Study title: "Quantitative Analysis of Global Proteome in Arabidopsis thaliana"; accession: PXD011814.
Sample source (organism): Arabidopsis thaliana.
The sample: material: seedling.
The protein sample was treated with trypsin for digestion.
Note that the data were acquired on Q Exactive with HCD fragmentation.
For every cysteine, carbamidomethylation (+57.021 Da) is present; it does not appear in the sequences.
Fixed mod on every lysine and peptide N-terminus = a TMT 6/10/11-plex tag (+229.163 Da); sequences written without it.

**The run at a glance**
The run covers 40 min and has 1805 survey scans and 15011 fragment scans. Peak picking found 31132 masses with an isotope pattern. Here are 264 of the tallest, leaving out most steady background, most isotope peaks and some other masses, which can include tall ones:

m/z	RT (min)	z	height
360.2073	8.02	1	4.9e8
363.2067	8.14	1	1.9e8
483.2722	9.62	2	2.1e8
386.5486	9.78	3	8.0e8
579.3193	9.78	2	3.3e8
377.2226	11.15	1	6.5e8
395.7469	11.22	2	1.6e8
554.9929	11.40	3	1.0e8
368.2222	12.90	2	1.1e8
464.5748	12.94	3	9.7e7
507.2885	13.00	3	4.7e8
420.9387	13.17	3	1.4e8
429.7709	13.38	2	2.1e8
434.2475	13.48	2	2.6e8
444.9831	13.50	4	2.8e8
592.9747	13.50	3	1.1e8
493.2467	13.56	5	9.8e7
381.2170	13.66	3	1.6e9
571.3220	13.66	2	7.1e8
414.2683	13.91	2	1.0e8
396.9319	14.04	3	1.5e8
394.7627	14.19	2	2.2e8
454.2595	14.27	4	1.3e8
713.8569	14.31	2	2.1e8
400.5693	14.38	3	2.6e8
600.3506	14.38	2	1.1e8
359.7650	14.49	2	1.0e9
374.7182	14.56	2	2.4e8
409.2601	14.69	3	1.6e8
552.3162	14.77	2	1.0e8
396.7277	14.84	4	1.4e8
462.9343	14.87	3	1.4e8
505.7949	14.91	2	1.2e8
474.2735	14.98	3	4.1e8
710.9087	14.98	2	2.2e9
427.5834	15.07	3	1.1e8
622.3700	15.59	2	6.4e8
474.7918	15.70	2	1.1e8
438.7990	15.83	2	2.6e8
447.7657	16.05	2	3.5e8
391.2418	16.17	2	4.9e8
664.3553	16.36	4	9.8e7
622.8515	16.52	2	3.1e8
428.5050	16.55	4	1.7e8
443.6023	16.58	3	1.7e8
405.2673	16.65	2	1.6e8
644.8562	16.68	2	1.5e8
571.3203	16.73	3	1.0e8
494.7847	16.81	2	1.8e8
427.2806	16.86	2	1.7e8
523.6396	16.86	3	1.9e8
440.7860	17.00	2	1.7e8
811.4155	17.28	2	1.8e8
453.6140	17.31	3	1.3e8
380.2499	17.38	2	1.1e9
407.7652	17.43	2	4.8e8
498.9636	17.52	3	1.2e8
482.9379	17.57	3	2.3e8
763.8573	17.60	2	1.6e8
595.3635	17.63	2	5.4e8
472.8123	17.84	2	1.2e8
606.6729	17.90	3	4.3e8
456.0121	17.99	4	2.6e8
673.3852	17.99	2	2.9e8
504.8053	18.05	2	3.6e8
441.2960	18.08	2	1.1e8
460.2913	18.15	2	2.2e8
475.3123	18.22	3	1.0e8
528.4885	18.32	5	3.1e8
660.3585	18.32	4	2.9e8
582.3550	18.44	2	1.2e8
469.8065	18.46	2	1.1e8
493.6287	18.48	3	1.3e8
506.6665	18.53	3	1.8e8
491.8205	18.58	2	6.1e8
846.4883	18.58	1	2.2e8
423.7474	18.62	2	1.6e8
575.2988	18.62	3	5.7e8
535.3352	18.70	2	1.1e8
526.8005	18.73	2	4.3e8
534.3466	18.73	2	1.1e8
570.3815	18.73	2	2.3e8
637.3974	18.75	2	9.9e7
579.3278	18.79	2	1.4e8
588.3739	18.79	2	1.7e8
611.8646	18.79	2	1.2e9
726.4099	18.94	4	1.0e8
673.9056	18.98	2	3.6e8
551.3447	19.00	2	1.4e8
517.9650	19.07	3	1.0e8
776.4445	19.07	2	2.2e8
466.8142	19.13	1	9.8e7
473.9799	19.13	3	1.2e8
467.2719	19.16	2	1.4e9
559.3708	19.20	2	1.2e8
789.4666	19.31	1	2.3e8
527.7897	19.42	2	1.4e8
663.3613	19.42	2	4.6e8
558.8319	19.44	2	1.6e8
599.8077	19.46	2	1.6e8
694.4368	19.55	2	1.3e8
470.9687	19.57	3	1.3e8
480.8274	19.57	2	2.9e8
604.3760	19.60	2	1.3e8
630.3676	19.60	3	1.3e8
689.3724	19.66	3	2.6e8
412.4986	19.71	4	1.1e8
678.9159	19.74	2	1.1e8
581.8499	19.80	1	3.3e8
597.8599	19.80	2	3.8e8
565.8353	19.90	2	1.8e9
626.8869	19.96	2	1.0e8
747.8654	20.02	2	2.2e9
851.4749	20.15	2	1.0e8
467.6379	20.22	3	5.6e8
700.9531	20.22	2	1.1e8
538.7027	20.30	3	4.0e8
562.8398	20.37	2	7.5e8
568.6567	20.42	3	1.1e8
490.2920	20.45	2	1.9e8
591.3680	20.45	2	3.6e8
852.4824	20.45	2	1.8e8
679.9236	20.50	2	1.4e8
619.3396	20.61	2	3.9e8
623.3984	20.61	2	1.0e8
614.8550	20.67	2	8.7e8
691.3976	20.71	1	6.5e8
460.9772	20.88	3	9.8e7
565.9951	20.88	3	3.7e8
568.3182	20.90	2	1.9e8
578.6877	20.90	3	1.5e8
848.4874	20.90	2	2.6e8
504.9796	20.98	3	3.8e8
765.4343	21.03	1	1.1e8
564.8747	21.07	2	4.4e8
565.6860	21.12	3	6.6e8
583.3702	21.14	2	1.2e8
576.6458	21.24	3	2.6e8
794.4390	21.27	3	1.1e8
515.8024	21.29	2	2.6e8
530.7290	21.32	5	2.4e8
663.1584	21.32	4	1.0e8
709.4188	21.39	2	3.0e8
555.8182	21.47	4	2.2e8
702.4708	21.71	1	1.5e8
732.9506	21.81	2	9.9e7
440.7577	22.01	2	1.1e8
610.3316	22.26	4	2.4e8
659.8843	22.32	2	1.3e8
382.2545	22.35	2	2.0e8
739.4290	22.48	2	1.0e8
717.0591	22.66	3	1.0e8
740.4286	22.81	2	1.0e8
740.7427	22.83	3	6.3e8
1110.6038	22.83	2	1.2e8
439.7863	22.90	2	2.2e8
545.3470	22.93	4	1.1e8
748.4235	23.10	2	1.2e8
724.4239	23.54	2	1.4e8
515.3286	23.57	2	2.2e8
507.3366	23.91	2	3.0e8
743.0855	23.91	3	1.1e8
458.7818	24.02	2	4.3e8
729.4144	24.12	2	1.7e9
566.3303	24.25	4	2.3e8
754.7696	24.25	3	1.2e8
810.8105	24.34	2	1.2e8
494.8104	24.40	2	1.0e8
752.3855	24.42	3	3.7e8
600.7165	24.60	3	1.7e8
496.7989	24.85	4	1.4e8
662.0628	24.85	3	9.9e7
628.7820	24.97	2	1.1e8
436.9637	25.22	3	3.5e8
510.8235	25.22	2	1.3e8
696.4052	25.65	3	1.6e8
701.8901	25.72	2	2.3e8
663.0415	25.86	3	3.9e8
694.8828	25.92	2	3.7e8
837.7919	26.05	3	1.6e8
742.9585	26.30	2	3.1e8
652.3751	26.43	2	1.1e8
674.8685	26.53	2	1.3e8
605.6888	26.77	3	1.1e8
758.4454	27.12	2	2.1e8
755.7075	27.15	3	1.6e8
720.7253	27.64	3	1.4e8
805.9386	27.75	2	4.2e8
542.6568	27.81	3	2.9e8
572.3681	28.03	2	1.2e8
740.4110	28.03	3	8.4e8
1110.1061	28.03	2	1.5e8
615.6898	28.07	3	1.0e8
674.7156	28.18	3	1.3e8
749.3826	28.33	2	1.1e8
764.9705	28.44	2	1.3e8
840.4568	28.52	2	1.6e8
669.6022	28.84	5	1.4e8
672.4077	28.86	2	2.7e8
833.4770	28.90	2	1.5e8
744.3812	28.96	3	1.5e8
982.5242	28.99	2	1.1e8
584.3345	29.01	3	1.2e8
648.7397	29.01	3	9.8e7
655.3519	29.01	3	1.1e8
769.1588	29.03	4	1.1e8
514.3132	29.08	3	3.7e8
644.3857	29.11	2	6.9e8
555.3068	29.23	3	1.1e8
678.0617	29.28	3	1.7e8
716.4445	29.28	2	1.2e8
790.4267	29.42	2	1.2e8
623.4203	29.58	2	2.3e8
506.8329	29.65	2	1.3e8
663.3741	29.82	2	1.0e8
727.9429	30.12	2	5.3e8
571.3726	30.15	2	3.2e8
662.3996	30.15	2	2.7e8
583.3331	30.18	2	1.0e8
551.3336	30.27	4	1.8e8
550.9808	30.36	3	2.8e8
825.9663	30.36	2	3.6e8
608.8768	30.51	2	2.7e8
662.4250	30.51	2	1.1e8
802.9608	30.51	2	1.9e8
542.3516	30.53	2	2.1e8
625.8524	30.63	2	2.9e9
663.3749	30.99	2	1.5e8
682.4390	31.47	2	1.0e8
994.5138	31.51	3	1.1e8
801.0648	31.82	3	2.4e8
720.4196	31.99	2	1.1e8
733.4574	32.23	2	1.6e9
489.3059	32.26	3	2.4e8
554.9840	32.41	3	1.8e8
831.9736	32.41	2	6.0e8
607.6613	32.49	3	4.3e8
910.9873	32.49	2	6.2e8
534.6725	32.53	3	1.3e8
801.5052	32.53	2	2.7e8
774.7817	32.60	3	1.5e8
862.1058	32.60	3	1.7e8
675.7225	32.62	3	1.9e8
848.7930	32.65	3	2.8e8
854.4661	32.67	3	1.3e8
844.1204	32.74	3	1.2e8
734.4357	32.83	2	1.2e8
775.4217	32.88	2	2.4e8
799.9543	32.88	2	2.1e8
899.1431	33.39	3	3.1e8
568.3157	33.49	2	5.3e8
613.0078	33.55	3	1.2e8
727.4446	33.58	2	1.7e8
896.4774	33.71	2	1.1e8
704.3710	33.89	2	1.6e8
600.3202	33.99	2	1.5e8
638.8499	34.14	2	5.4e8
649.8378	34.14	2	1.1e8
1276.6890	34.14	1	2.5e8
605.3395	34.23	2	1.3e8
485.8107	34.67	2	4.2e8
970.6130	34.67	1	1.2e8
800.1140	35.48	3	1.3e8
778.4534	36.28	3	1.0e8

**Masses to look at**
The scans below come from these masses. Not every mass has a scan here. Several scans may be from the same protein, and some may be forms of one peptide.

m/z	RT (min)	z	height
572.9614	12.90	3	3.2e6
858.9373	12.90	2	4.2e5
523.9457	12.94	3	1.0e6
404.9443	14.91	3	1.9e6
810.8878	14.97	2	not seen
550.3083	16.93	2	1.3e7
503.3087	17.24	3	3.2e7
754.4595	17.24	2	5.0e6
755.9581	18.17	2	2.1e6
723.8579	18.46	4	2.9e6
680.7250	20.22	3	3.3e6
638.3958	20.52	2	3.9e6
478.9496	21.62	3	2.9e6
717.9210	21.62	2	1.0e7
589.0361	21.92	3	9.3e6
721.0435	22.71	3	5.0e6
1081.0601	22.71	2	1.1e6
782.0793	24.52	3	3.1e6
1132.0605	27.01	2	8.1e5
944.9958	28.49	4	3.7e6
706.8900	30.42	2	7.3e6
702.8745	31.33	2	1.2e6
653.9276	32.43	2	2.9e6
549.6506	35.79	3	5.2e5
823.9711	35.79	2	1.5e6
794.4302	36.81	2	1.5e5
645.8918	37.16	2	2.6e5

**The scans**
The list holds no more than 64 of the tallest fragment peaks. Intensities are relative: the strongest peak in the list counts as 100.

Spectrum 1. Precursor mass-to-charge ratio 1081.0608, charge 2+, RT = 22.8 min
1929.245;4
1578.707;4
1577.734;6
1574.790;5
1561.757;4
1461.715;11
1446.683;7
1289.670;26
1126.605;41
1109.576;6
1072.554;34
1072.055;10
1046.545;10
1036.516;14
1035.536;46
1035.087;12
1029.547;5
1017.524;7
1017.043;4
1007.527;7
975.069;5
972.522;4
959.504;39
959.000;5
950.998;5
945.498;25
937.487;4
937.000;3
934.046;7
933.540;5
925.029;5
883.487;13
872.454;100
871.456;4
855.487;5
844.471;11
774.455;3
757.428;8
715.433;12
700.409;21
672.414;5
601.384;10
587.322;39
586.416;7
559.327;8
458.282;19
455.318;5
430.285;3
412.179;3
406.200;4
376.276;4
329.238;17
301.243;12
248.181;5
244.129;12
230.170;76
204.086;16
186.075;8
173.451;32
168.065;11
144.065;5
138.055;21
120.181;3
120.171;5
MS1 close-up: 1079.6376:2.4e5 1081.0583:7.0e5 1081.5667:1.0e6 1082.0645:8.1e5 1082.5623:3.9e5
Peak annotations: b6 = 872.454, whole tag = 230.170, y8 = 1126.605, b13 2+ = 959.504, b3 = 587.322, p-NH3 2+ = 1072.554, y9 = 1289.670, b4 = 700.409, b2 = 458.282, b1 = 329.238, int(PGQENK) = 883.487, y2 = 244.129, a1 = 301.243, y4 = 715.433, y11 = 1461.715, y5 = 844.471, p-H2O 2+ = 1072.055, y3 = 601.384, a3 = 559.327, b5 = 757.428, b11 = 1446.683, b7-H2O = 1017.524, y8-NH3 = 1109.576, y7 = 1029.547, a4 = 672.414, b13-NH3 2+ = 950.998, y12 = 1574.790, int(KP) = 455.318, y6 = 972.522, a2 = 430.285, int(PGQE) = 412.179
Assignment: VEELGDYPGQENKPQ (0.99)

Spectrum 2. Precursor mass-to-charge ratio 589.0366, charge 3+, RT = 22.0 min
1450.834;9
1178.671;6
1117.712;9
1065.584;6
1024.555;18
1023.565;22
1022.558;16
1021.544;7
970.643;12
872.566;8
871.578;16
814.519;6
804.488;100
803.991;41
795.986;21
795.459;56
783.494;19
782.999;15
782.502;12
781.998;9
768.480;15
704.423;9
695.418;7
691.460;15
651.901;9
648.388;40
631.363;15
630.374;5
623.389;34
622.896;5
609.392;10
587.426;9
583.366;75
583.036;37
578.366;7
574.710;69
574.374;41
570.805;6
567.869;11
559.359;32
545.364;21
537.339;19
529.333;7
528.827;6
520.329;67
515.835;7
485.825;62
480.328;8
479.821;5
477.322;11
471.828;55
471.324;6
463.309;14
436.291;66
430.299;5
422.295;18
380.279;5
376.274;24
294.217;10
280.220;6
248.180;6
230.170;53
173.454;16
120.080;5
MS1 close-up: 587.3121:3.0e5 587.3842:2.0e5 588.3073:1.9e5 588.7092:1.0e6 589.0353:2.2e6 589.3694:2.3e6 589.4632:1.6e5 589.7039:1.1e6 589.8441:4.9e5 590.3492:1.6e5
Peak annotations: p-NH3 3+ = 583.366, y3 = 520.329, b4 2+ = 436.291, b5 2+ = 485.825, y5 = 795.459, whole tag = 230.170, y4 = 648.388, p-H2O 3+ = 583.036, b7 2+ = 623.389, b6 2+ = 559.359, y1 = 376.274, b4 = 871.578, y4-NH3 = 631.363, y2 = 463.309, b5 = 970.643, b1 2+ = 294.217, b1 = 587.426, b8 2+ = 651.901, b6 = 1117.712, b9 2+ = 695.418, y9 = 1178.671, y8 = 1065.584, y4-H2O = 630.374, immonium F = 120.080
Assignment: KLGNVFQGSK (0.99)

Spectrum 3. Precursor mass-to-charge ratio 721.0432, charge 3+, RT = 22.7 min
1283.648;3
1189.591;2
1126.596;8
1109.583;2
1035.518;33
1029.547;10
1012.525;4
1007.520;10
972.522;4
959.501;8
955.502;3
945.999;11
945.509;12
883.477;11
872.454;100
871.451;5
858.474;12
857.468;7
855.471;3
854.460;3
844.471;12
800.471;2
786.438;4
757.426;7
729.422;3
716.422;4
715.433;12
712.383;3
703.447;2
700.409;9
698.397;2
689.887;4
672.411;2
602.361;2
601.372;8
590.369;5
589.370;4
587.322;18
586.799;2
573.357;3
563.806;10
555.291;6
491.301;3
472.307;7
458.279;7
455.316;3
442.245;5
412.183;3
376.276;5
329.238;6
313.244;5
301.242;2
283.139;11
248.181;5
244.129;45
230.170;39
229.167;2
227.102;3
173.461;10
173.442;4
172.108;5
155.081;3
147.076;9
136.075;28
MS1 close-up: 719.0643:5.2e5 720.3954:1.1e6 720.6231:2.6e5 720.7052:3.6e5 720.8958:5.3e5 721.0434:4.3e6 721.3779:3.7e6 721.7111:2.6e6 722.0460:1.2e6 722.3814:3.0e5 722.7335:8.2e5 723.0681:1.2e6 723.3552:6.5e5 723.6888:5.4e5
The same neutral mass as scan 1, at another charge and at about the same time. The peaks in common include scan 1's b6, b13 2+, y2, y4, y5, y6, y7 and y8.
Peak annotations: b6 = 872.454, y2 = 244.129, whole tag = 230.170, b7 = 1035.518, immonium Y = 136.075, b3 = 587.322, y5 = 844.471, y4 = 715.433, int(PGQENK) = 883.477, int(PGQ) = 283.139, a7 = 1007.520, y8 2+ = 563.806, y7 = 1029.547, b4 = 700.409, y1 = 147.076, b13 2+ = 959.501, y8 = 1126.596, b2 = 458.279, b5 = 757.426, int(NK) = 472.307, b1 = 329.238, y8-NH3 2+ = 555.291, y6 = 972.522, y7-NH3 = 1012.525, y6-NH3 = 955.502, int(PGQE) = 412.183, y2-NH3 = 227.102, int(PG) = 155.081, int(KP) = 455.316, y8-NH3 = 1109.583, a1 = 301.242, y4-NH3 = 698.397, b9 = 1189.591, a4 = 672.411
Assignment: VEELGDYPGQENKPQ (0.99)

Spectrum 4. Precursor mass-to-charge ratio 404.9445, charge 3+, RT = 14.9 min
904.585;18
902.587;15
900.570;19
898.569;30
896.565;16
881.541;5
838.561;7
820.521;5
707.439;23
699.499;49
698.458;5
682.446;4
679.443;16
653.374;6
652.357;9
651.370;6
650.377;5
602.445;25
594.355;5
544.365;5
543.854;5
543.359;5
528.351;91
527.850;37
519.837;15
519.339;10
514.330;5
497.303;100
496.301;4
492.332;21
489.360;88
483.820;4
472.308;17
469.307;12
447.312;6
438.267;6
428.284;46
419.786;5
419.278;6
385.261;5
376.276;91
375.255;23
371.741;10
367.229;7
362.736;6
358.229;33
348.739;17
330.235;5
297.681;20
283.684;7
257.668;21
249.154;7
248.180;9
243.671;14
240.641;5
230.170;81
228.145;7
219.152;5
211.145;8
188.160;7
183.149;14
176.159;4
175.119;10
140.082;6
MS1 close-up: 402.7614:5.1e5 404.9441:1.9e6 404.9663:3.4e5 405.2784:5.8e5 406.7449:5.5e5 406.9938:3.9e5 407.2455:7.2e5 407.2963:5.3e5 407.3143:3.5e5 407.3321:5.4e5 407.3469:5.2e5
Peak annotations: y1 = 376.276, y2 = 489.360, whole tag = 230.170, b2 = 358.229, y3 = 602.445, b5-NH3 = 707.439, b4-NH3 2+ = 297.681, b5 2+ = 362.736, b6 2+ = 419.278, b4-NH3 = 594.355, a2 = 330.235, b6-NH3 = 820.521, y5-NH3 2+ = 419.786
Assignment: AGPRLIK (0.50) or AGRPLIK (0.45)
These differ by one swap of neighbours.

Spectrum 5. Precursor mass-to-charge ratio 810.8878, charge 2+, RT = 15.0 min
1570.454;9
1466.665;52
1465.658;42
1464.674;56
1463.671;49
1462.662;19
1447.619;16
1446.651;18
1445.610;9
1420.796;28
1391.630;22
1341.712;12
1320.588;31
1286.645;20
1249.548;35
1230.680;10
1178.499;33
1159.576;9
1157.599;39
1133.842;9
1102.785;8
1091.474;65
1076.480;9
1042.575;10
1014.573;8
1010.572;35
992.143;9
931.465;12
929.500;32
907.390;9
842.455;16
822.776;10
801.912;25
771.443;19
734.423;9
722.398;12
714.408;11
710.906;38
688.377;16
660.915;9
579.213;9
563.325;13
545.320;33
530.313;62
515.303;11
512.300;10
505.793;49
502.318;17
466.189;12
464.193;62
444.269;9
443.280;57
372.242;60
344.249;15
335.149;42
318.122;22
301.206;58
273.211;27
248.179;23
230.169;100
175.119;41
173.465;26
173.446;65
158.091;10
Peak annotations: whole tag = 230.169, y10 = 1091.474, y3 = 464.193, b4 = 530.313, b2 = 372.242, b1 = 301.206, b3 = 443.280, y2 = 335.149, y1 = 175.119, b11 = 1157.599, y12 = 1249.548, y11 = 1178.499, b9 = 929.500, y13 = 1320.588, a1 = 273.211, y2-NH3 = 318.122, b12 = 1286.645, b13 = 1446.651, a4 = 502.318, b8 = 842.455, a2 = 344.249, b6 = 714.408, b10 = 1042.575, y1-NH3 = 158.091, b4-H2O = 512.300, y4 = 579.213, y8 = 907.390, a10 = 1014.573
Assignment: AAASPSGASLDECR (0.90)

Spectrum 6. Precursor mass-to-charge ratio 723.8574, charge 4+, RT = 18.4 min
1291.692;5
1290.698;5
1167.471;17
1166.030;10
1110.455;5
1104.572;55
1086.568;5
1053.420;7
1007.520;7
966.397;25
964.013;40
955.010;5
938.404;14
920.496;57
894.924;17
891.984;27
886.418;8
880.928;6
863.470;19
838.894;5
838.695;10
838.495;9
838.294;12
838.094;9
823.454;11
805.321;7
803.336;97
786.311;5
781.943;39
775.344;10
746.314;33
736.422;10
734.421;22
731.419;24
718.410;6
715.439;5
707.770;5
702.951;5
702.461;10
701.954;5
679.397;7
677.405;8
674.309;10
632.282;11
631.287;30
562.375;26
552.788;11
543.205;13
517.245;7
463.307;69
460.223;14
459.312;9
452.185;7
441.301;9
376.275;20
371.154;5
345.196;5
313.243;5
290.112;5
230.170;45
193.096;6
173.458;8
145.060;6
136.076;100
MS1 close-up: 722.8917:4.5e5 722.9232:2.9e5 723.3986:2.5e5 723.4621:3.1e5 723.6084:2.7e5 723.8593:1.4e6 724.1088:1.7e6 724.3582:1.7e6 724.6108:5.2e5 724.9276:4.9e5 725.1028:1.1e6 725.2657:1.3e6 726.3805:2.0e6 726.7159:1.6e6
Peak annotations: immonium Y = 136.076, b6 = 803.336, y2 = 463.307, y7 = 920.496, y9 = 1104.572, whole tag = 230.170, y15 2+ = 964.013, y11 2+ = 781.943, b5 = 746.314, b4 = 631.287, y13 2+ = 891.984, y3 = 562.375, b7 = 966.397, y10 2+ = 731.419, y5 = 734.421, y1 = 376.275, y6 = 863.470, b10 = 1167.471, b13 2+ = 894.924, a7 = 938.404, b2 = 460.223, int(PSGEGD) = 543.205, y9 2+ = 552.788, a6 = 775.344, b19 2+ = 1166.030, int(TK) = 459.312, int(TK-H2O) = 441.301, b13-NH3 2+ = 886.418, y4 = 677.405, y8 = 1007.520, b8 = 1053.420, b3 = 517.245, int(GYTK) = 679.397, int(SG) = 145.060, y15-H2O 2+ = 955.010, b6-NH3 = 786.311, int(PSGE) = 371.154, y9-H2O = 1086.568, b9 = 1110.455, b1 = 345.196
Assignment: DDGNN[Deamidated]GYSGGYTKPSGEGDVSK (0.95)

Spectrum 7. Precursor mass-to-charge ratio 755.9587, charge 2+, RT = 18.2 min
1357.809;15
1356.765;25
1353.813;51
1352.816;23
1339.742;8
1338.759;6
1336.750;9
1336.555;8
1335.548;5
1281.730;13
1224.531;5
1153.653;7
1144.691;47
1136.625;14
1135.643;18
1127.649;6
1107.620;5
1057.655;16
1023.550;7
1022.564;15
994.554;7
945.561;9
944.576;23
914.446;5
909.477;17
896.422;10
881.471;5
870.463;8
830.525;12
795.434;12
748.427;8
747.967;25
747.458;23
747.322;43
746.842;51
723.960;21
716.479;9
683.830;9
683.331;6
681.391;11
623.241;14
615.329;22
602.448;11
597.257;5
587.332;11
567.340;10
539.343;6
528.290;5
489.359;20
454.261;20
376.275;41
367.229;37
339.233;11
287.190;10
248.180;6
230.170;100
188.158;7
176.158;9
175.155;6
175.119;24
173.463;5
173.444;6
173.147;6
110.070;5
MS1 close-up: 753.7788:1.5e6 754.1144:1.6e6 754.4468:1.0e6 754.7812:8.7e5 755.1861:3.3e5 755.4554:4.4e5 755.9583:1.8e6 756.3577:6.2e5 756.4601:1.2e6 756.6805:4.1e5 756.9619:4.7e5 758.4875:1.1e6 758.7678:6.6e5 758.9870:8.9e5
Peak annotations: whole tag = 230.170, y8 = 1144.691, y1 = 376.275, b1 = 367.229, y6 = 944.576, p-NH3 2+ = 747.458, b2 = 454.261, y2 = 489.359, b8 = 1135.643, b6 = 909.477, y7 = 1057.655, b7 = 1022.564, b5 = 795.434, y5 = 830.525, b4 = 681.391, y3 = 602.448, a1 = 339.233, b3 = 567.340, y4 = 716.479, y8-NH3 = 1127.649, a3 = 539.343, immonium H = 110.070
Assignment: HSLNNNLLK (0.99)

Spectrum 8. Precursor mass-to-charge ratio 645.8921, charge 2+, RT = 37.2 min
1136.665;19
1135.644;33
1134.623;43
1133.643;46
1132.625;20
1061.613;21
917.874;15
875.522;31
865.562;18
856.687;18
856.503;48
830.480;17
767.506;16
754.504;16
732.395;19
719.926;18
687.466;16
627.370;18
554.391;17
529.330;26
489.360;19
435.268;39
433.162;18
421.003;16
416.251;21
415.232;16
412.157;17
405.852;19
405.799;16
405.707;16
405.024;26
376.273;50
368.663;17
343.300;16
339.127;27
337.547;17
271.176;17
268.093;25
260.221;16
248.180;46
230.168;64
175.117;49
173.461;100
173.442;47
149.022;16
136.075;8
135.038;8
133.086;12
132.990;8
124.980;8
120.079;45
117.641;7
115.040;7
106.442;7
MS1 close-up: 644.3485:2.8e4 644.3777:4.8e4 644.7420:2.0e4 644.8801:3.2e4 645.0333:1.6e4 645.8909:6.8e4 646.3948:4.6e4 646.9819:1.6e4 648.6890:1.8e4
Peak annotations: nothing assigned
Assignment: unknown

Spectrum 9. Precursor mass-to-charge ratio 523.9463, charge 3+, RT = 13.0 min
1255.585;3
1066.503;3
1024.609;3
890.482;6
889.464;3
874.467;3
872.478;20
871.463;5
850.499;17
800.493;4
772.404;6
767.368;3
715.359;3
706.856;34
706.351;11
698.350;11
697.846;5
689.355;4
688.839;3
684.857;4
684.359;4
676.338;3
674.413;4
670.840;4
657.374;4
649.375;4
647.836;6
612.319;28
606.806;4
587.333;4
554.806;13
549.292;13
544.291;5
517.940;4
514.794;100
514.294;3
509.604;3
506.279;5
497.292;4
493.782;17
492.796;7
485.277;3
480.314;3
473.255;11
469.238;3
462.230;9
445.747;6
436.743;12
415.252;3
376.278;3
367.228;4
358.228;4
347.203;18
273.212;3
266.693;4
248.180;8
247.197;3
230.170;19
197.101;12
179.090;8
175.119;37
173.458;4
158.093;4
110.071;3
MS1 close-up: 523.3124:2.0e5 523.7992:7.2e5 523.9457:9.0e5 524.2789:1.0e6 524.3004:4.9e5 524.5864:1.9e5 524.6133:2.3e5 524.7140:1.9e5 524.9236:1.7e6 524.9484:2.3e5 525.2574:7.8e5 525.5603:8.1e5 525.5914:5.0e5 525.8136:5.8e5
Peak annotations: y1 = 175.119, b6 2+ = 612.319, whole tag = 230.170, y3 = 347.203, b5 2+ = 554.806, y7 2+ = 549.292, b2 = 473.255, y4 = 462.230, b7 2+ = 647.836, p-H2O 3+ = 517.940, y1-NH3 = 158.093, y8 2+ = 606.806, b8-H2O 2+ = 689.355, b1 = 358.228, b4 2+ = 497.292
Assignment: QDYKDDATR (0.99)

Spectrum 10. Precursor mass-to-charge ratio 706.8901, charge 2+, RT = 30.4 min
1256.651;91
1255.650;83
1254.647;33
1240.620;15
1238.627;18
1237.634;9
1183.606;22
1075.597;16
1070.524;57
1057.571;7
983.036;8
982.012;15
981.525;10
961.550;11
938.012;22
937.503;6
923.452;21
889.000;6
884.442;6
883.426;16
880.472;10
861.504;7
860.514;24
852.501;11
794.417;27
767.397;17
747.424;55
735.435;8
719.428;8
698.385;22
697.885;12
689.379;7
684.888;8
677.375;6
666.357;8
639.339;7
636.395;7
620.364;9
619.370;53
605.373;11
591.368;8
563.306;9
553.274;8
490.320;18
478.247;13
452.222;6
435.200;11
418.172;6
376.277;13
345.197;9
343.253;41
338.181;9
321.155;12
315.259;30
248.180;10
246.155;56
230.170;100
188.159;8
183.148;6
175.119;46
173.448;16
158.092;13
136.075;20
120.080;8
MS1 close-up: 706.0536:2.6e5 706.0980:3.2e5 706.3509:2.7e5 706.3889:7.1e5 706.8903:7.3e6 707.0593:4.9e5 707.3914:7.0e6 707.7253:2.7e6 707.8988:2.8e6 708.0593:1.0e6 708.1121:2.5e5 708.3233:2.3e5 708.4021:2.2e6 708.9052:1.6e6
Peak annotations: whole tag = 230.170, y8 = 1070.524, b4 = 747.424, b3 = 619.370, y1 = 175.119, b1 = 343.253, a1 = 315.259, y6 = 794.417, b5 = 860.514, p-NH3 2+ = 698.385, y7 = 923.452, immonium Y = 136.075, b2 = 490.320, b7 = 1075.597, y1-NH3 = 158.092, p-H2O 2+ = 697.885, y2-NH3 = 321.155, y3-NH3 = 435.200, b6 = 961.550, y2 = 338.181, y4 = 553.274, y5 = 666.357, a4 = 719.428, immonium F = 120.080, a3 = 591.368, b7-H2O = 1057.571, y3 = 452.222
Assignment: LFEQLTNYR (0.99)

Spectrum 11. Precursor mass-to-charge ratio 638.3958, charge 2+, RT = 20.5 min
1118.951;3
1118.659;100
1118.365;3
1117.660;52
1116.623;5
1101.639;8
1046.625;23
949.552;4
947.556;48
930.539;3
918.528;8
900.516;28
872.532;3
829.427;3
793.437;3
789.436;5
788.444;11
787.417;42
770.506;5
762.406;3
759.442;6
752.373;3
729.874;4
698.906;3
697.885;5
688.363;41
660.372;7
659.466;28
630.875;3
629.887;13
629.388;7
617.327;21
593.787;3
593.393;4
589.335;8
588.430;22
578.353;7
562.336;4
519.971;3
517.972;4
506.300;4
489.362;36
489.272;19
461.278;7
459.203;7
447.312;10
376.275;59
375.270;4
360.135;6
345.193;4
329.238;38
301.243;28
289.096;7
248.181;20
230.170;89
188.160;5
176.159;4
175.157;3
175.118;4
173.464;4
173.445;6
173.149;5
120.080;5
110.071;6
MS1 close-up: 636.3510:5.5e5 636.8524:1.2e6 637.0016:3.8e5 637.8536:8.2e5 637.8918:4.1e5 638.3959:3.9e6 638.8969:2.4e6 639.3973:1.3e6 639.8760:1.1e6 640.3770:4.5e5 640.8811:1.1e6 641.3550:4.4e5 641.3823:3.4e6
Peak annotations: whole tag = 230.170, y1 = 376.275, y6 = 947.556, b4 = 688.363, b1 = 329.238, y2 = 489.362, b6 = 900.516, a1 = 301.243, y4 = 659.466, y3 = 588.430, b3 = 617.327, b2 = 489.272, p-NH3 2+ = 629.887, a3 = 589.335, p-H2O 2+ = 629.388, a4 = 660.372, int(CQAV) = 459.203, a2 = 461.278, int(CQ) = 289.096, int(CQA) = 360.135, y5-NH3 = 770.506
Assignment: VCQAVLK (0.90)

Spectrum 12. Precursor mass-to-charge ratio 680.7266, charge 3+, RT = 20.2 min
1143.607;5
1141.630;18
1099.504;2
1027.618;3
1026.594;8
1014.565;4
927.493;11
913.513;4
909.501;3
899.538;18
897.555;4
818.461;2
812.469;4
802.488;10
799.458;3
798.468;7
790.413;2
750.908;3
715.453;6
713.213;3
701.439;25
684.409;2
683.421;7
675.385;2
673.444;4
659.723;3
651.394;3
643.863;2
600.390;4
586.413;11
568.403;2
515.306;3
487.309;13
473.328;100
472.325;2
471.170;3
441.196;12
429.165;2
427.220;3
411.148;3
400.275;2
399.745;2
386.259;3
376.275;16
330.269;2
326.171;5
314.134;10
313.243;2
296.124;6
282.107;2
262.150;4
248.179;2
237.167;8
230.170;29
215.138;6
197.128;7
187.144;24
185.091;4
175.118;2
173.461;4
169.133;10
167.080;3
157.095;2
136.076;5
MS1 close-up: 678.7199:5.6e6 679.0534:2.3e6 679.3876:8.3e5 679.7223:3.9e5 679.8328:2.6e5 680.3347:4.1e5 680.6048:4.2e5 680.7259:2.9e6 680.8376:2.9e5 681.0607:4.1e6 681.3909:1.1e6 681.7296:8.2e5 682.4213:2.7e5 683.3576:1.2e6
Peak annotations: nothing assigned
Assignment: unidentified

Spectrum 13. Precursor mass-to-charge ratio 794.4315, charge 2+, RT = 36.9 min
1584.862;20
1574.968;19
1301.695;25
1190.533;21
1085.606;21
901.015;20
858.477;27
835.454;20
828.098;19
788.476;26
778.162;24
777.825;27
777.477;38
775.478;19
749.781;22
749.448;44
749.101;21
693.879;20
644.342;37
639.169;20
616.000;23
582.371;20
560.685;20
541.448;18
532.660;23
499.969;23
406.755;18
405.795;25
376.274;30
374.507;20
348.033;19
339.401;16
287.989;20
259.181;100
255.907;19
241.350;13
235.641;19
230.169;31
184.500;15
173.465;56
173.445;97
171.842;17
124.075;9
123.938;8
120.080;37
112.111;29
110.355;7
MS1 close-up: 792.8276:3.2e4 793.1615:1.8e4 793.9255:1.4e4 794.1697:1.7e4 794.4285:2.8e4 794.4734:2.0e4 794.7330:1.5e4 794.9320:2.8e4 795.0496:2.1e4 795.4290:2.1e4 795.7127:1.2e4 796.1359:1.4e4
Peak annotations: nothing assigned
Assignment: no confident match

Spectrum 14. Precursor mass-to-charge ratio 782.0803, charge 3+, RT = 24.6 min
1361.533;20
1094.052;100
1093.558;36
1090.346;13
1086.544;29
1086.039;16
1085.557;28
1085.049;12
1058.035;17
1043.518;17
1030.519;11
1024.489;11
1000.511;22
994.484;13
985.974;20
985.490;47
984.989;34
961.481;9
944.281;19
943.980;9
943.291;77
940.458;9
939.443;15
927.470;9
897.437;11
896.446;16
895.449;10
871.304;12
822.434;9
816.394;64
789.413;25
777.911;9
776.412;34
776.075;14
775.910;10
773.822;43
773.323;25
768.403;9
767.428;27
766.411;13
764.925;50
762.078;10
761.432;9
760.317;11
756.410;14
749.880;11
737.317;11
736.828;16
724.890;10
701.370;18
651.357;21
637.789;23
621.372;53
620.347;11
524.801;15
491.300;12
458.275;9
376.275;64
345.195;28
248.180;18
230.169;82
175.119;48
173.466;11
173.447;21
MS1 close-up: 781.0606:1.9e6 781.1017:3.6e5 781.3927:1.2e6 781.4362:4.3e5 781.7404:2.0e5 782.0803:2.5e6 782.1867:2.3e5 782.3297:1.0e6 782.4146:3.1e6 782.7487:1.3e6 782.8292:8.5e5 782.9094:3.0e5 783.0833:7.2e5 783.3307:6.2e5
Peak annotations: whole tag = 230.169, b5 = 816.394, y1 = 376.275, y8 2+ = 764.925, b12 2+ M+1 = 985.490, b12 2+ = 984.989, p-NH3 3+ = 776.412, b1 = 345.195, y4 = 767.428, b9 2+ = 789.413, y12 2+ = 1000.511, b7 2+ = 651.357, b4 = 701.370, y6 = 1043.518, y5 = 896.446, y8-NH3 2+ = 756.410, p-H2O 3+ = 776.075, y2 = 491.300, y3 = 620.347, b8 2+ = 724.890, y11 2+ = 943.980, b2 = 458.275, y9 2+ = 822.434, b11 2+ = 927.470
Assignment: DLNEDQKFEFEDK (0.99)

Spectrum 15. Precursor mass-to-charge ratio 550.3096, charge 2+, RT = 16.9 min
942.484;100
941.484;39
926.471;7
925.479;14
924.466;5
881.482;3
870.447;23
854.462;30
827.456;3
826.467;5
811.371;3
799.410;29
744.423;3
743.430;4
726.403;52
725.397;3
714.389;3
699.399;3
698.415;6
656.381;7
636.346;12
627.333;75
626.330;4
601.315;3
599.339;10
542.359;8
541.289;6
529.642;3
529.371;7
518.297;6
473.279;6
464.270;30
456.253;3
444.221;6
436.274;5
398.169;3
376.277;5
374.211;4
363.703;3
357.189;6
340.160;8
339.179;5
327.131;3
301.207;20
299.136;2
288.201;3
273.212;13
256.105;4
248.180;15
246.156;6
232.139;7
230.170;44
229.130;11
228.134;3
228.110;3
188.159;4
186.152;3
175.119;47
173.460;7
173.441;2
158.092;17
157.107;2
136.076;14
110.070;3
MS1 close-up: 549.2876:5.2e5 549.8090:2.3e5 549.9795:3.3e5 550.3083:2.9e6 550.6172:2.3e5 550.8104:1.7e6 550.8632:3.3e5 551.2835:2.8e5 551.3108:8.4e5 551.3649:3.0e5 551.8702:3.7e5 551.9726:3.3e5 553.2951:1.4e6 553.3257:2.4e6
Peak annotations: b3 = 627.333, b4 = 726.403, y1 = 175.119, whole tag = 230.170, b5 = 854.462, b2 = 464.270, y6 = 799.410, b1 = 301.207, y1-NH3 = 158.092, immonium Y = 136.076, a1 = 273.212, y5 = 636.346, y2-NH3 = 229.130, a3 = 599.339, y2 = 246.156, y4 = 473.279, y3-NH3 = 357.189, a2 = 436.274, a5 = 826.467, y3 = 374.211, int(YY) = 327.131, int(VQ) = 228.134, y4-NH3 = 456.253, y1-H2O = 157.107, int(YY-CO) = 299.136
Assignment: AYYVQAR (0.99)

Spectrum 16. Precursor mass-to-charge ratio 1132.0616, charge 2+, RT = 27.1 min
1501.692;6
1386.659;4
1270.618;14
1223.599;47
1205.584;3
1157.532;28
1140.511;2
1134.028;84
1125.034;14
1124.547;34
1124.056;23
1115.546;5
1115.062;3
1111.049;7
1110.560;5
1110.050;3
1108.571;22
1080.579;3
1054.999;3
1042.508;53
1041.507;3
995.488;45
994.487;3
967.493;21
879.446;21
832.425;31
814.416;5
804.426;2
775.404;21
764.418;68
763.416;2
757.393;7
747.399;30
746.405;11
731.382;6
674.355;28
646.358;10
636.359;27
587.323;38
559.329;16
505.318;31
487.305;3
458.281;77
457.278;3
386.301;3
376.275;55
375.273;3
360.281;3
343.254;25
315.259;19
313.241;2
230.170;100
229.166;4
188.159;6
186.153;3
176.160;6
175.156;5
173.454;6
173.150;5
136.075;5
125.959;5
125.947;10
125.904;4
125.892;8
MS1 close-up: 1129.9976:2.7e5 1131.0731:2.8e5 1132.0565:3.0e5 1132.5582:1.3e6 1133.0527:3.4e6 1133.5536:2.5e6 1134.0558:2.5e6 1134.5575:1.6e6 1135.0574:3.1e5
Peak annotations: nothing assigned
Assignment: unknown
Part of the spectrum fits: LDESTGYIDYDQMEK, charge 2, m/z 1133.05; its peaks: y1 = 376.275, b2 = 458.281, y2 = 505.318, b3 = 587.323, y3 = 636.359, b4 = 674.355, y4 = 764.418, b5 = 775.404, b6 = 832.425, y5 = 879.446, b7 = 995.488, y6 = 1042.508, b8 = 1108.571, y7 = 1157.532, b9 = 1223.599, y8 = 1270.618, b10 = 1386.659, b11 = 1501.692

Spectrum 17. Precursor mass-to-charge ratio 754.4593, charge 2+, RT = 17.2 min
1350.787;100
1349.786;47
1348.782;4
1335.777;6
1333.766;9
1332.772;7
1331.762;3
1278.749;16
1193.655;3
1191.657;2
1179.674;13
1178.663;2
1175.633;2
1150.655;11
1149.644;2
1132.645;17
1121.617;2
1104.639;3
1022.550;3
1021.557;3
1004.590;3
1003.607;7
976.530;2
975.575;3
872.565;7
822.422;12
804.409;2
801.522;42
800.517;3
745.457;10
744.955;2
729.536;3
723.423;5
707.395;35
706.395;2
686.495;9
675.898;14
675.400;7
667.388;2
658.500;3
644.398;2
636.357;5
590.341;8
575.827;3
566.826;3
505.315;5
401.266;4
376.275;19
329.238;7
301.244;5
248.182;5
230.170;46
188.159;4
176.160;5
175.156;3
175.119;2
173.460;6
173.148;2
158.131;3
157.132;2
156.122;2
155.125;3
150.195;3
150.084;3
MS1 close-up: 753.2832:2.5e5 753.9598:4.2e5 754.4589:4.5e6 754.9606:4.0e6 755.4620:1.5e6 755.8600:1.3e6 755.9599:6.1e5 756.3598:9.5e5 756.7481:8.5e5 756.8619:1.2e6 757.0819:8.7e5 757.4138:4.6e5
Peak annotations: whole tag = 230.170, b3 = 801.522, y4 = 707.395, y1 = 376.275, b6 = 1132.645, y6 = 1179.674, y5 = 822.422, p-H2O 2+ = 745.457, b2 = 686.495, y6 2+ = 590.341, b5 = 1003.607, b1 = 329.238, b4 = 872.565, y2 = 505.315, a1 = 301.244, y3 = 636.357, a2 = 658.500, b6 2+ = 566.826, y5-H2O = 804.409
Assignment: VKDAMEK (0.99)

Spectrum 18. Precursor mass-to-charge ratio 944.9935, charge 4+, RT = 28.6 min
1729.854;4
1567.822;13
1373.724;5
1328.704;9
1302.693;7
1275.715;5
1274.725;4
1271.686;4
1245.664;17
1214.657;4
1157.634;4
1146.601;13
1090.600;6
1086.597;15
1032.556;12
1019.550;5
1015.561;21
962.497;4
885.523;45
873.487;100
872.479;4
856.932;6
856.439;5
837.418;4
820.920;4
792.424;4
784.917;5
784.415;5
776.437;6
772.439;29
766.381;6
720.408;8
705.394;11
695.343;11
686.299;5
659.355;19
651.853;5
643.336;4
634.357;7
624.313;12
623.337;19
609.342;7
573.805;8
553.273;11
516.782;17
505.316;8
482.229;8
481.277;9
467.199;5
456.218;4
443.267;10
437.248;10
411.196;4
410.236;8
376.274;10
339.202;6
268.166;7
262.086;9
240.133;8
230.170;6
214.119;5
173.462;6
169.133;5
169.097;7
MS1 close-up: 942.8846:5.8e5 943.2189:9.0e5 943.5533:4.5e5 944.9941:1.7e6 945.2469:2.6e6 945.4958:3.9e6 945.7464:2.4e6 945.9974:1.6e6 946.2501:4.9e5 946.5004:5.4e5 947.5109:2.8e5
Peak annotations: y6 = 873.487, b6 = 885.523, b5 = 772.439, y8 = 1015.561, b4 = 659.355, b9 = 1245.664, y9 = 1086.597, b8 = 1146.601, y16 = 1567.822, b7 = 1032.556, y4 = 705.394, y1 = 376.274, y6 2+ = 437.248, int(M[Oxidation]N) = 262.086, int(PVAAAA) = 481.277, y13 = 1328.704, y2 = 505.316, int(PVAAA) = 410.236, int(AAP) = 240.133, int(AP) = 169.097, int(APV) = 268.166, b10 = 1302.693, y3 = 634.357, y5 = 776.437, whole tag = 230.170, int(APVA) = 339.202, b11 = 1373.724, int(NV) = 214.119, y16 2+ M+1 = 784.917, y16 2+ = 784.415, int(PAAGGG) = 411.196, y12 = 1271.686, b17 = 1729.854, y11 = 1214.657, y10 = 1157.634
Assignment: NVTDLIM[Oxidation]NVGAGGGGGAPVAAAAPAAGGGAAAAPAAEEK (0.99)

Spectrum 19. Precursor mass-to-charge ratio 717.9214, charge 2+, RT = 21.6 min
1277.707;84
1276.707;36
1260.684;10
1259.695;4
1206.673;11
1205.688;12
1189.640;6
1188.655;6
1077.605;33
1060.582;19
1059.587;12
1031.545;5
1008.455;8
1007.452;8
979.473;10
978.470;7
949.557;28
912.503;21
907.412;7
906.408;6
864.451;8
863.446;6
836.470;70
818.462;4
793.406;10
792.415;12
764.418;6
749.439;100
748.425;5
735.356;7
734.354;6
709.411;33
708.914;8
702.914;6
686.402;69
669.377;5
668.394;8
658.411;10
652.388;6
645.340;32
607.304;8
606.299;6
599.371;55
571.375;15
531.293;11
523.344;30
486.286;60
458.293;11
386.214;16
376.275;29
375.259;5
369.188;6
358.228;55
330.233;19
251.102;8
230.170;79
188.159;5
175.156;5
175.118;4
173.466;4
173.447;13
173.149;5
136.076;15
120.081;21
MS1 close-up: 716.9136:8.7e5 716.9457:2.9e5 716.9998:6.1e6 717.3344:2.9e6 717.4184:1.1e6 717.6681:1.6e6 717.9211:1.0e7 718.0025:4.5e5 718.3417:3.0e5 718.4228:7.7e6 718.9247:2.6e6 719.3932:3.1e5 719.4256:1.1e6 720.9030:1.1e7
Peak annotations: y4 = 749.439, whole tag = 230.170, y5 = 836.470, b4 = 686.402, b2 = 486.286, b1 = 358.228, b3 = 599.371, y7 = 1077.605, p-NH3 2+ = 709.411, y2 = 523.344, y1 = 376.275, y6 = 949.557, b6 = 912.503, immonium F = 120.081, a1 = 330.233, y7-NH3 = 1060.582, a3 = 571.375, a2 = 458.293, a4 = 658.411, p-H2O 2+ = 708.914, b4-H2O = 668.394, y3 = 652.388, b4-NH3 = 669.377, y5-H2O = 818.462
Assignment: QQLSPEFK (0.99)

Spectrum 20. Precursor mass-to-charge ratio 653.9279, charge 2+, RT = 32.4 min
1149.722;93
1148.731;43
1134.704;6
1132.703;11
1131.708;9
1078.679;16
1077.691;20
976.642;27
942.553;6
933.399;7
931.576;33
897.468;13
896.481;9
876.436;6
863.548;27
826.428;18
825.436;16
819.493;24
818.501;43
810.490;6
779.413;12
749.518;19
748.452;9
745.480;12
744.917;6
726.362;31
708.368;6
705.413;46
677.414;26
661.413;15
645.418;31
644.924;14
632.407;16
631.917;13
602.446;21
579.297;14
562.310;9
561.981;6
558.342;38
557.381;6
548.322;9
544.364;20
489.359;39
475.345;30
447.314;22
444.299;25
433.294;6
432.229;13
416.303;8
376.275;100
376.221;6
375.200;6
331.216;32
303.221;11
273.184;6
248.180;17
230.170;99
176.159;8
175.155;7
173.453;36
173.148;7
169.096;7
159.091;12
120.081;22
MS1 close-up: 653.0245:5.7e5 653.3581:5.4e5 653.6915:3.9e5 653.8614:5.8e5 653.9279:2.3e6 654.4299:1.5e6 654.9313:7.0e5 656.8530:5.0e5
Peak annotations: y1 = 376.275, whole tag = 230.170, b4 = 705.413, b5 = 818.501, y2 = 489.359, b3 = 558.342, b6 = 931.576, b1 = 331.216, p-NH3 2+ = 645.418, y5 = 863.548, y6 = 976.642, a4 = 677.414, b2 = 444.299, immonium F = 120.081, y3 = 602.446, y4 = 749.518, p-H2O 2+ = 644.924, a1 = 303.221, a2 = 416.303, int(LNF) = 375.200
Assignment: TLNFLLK (0.99)

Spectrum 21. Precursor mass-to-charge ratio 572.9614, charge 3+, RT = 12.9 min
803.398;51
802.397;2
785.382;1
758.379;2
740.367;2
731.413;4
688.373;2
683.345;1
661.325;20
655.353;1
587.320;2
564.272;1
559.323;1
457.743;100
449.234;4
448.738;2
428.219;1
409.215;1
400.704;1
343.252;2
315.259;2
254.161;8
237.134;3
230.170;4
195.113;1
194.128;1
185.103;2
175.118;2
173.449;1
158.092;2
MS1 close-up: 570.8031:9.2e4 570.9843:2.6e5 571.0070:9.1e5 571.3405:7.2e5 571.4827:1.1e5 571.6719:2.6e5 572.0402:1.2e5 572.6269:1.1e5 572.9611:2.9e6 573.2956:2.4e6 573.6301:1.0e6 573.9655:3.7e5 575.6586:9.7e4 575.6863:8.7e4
Peak annotations: y9 2+ = 457.743, b5 = 803.398, y7 = 661.325, int(PR) = 254.161, y9-NH3 2+ = 449.234, whole tag = 230.170, b4 = 688.373, b1 = 343.252, y1 = 175.118, b3 = 587.320, a1 = 315.259, y9-H2O 2+ = 448.738, y1-NH3 = 158.092, y8 2+ = 409.215, y6 = 564.272, y8-NH3 2+ = 400.704, a3 = 559.323, b5-H2O = 785.382
Assignment: IDETDPRPSSSAGR (0.99)

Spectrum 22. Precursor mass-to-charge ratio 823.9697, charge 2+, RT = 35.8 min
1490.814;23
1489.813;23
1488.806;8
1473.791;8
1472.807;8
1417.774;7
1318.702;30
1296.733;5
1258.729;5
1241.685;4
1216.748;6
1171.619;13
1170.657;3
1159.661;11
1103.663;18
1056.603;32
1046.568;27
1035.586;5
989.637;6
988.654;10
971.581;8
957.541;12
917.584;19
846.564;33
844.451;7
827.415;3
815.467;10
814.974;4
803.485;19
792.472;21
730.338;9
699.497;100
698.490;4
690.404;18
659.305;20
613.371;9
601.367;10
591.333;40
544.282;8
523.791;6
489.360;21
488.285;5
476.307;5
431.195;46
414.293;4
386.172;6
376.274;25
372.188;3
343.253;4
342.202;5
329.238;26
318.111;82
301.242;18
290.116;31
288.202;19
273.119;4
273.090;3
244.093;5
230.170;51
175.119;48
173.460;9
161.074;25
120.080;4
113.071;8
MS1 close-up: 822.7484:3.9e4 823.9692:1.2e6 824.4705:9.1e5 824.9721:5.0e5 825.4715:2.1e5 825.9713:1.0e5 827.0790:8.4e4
Peak annotations: whole tag = 230.170, y1 = 175.119, b3 = 591.333, y9 = 1056.603, y11 = 1318.702, b7 = 1046.568, b1 = 329.238, b5 = 803.485, a1 = 301.242, b4 = 690.404, y10 = 1171.619, y8 = 957.541, b8 = 1159.661, y5 = 601.367, p-NH3 2+ = 815.467, b11 = 1472.807, y7 = 844.451, y4 = 488.285, b2 = 476.307, int(EIV) = 342.202, b9 = 1258.729, y2-NH3 = 273.119, b9-NH3 = 1241.685, immonium F = 120.080, p-H2O 2+ = 814.974, y7-NH3 = 827.415, y3-NH3 = 372.188
Assignment: VFDVLNEIVVDR (0.99)

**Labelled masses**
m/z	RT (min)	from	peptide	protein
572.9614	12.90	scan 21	IDETDPRPSSSAGR	At3g01660 (Q9SS89)
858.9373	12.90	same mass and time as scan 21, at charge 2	IDETDPRPSSSAGR	At3g01660 (Q9SS89)
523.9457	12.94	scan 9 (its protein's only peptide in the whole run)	QDYKDDATR	PAC1 (or a close relative) (rests on one peptide)
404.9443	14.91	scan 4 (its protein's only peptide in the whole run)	AGPRLIK (uncertain)	At2g44430 (O64877), if the peptide is right (rests on one peptide)
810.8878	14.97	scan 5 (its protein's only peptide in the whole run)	AAASPSGASLDECR	APY1 (rests on one peptide)
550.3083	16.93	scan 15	AYYVQAR	hypothetical protein (A0A384LIF6)
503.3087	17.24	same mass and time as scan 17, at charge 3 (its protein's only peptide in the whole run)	VKDAMEK	GSL-OH (rests on one peptide)
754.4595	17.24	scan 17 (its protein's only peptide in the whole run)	VKDAMEK	GSL-OH (rests on one peptide)
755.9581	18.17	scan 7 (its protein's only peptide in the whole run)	HSLNNNLLK	ASNAP2 (rests on one peptide)
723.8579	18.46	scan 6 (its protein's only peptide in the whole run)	DDGNN[Deamidated]GYSGGYTKPSGEGDVSK	RGGA (rests on one peptide)
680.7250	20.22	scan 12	no label	-
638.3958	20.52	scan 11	VCQAVLK	hypothetical protein (A0A384LIF6)
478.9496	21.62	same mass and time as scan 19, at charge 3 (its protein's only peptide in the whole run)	QQLSPEFK	GSTT2 (or a close relative) (rests on one peptide)
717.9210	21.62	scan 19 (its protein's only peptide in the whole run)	QQLSPEFK	GSTT2 (or a close relative) (rests on one peptide)
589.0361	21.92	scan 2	KLGNVFQGSK	hypothetical protein (A0A384LIF6)
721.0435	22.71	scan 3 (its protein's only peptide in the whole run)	VEELGDYPGQENKPQ	LOG8 (rests on one peptide)
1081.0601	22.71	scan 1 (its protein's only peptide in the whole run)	VEELGDYPGQENKPQ	LOG8 (rests on one peptide)
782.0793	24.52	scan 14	DLNEDQKFEFEDK	At3g01660 (Q9SS89)
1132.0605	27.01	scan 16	no label	-
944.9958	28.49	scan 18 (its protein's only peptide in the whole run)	NVTDLIM[Oxidation]NVGAGGGGGAPVAAAAPAAGGGAAAAPAAEEK	RPP1A (rests on one peptide)
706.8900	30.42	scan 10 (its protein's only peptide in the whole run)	LFEQLTNYR	TPC1 (rests on one peptide)
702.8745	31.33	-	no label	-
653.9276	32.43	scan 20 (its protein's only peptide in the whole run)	TLNFLLK	At4g20830 (rests on one peptide)
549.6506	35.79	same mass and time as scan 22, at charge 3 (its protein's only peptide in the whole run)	VFDVLNEIVVDR	NADK2 (rests on one peptide)
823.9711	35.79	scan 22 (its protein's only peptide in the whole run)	VFDVLNEIVVDR	NADK2 (rests on one peptide)
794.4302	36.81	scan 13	no label	-
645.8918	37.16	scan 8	no label	-

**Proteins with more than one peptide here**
- Scans 2, 11 and 15: 3 peptides of hypothetical protein (At4g39150, A0A384LIF6). These scans cover residues 25-31, 283-289 and 307-316 of its 345 residues.
- Scans 14 and 21: 2 peptides of At3g01660 (At3g01660, Q9SS89). These scans cover residues 31-44 and 141-153 of its 273 residues.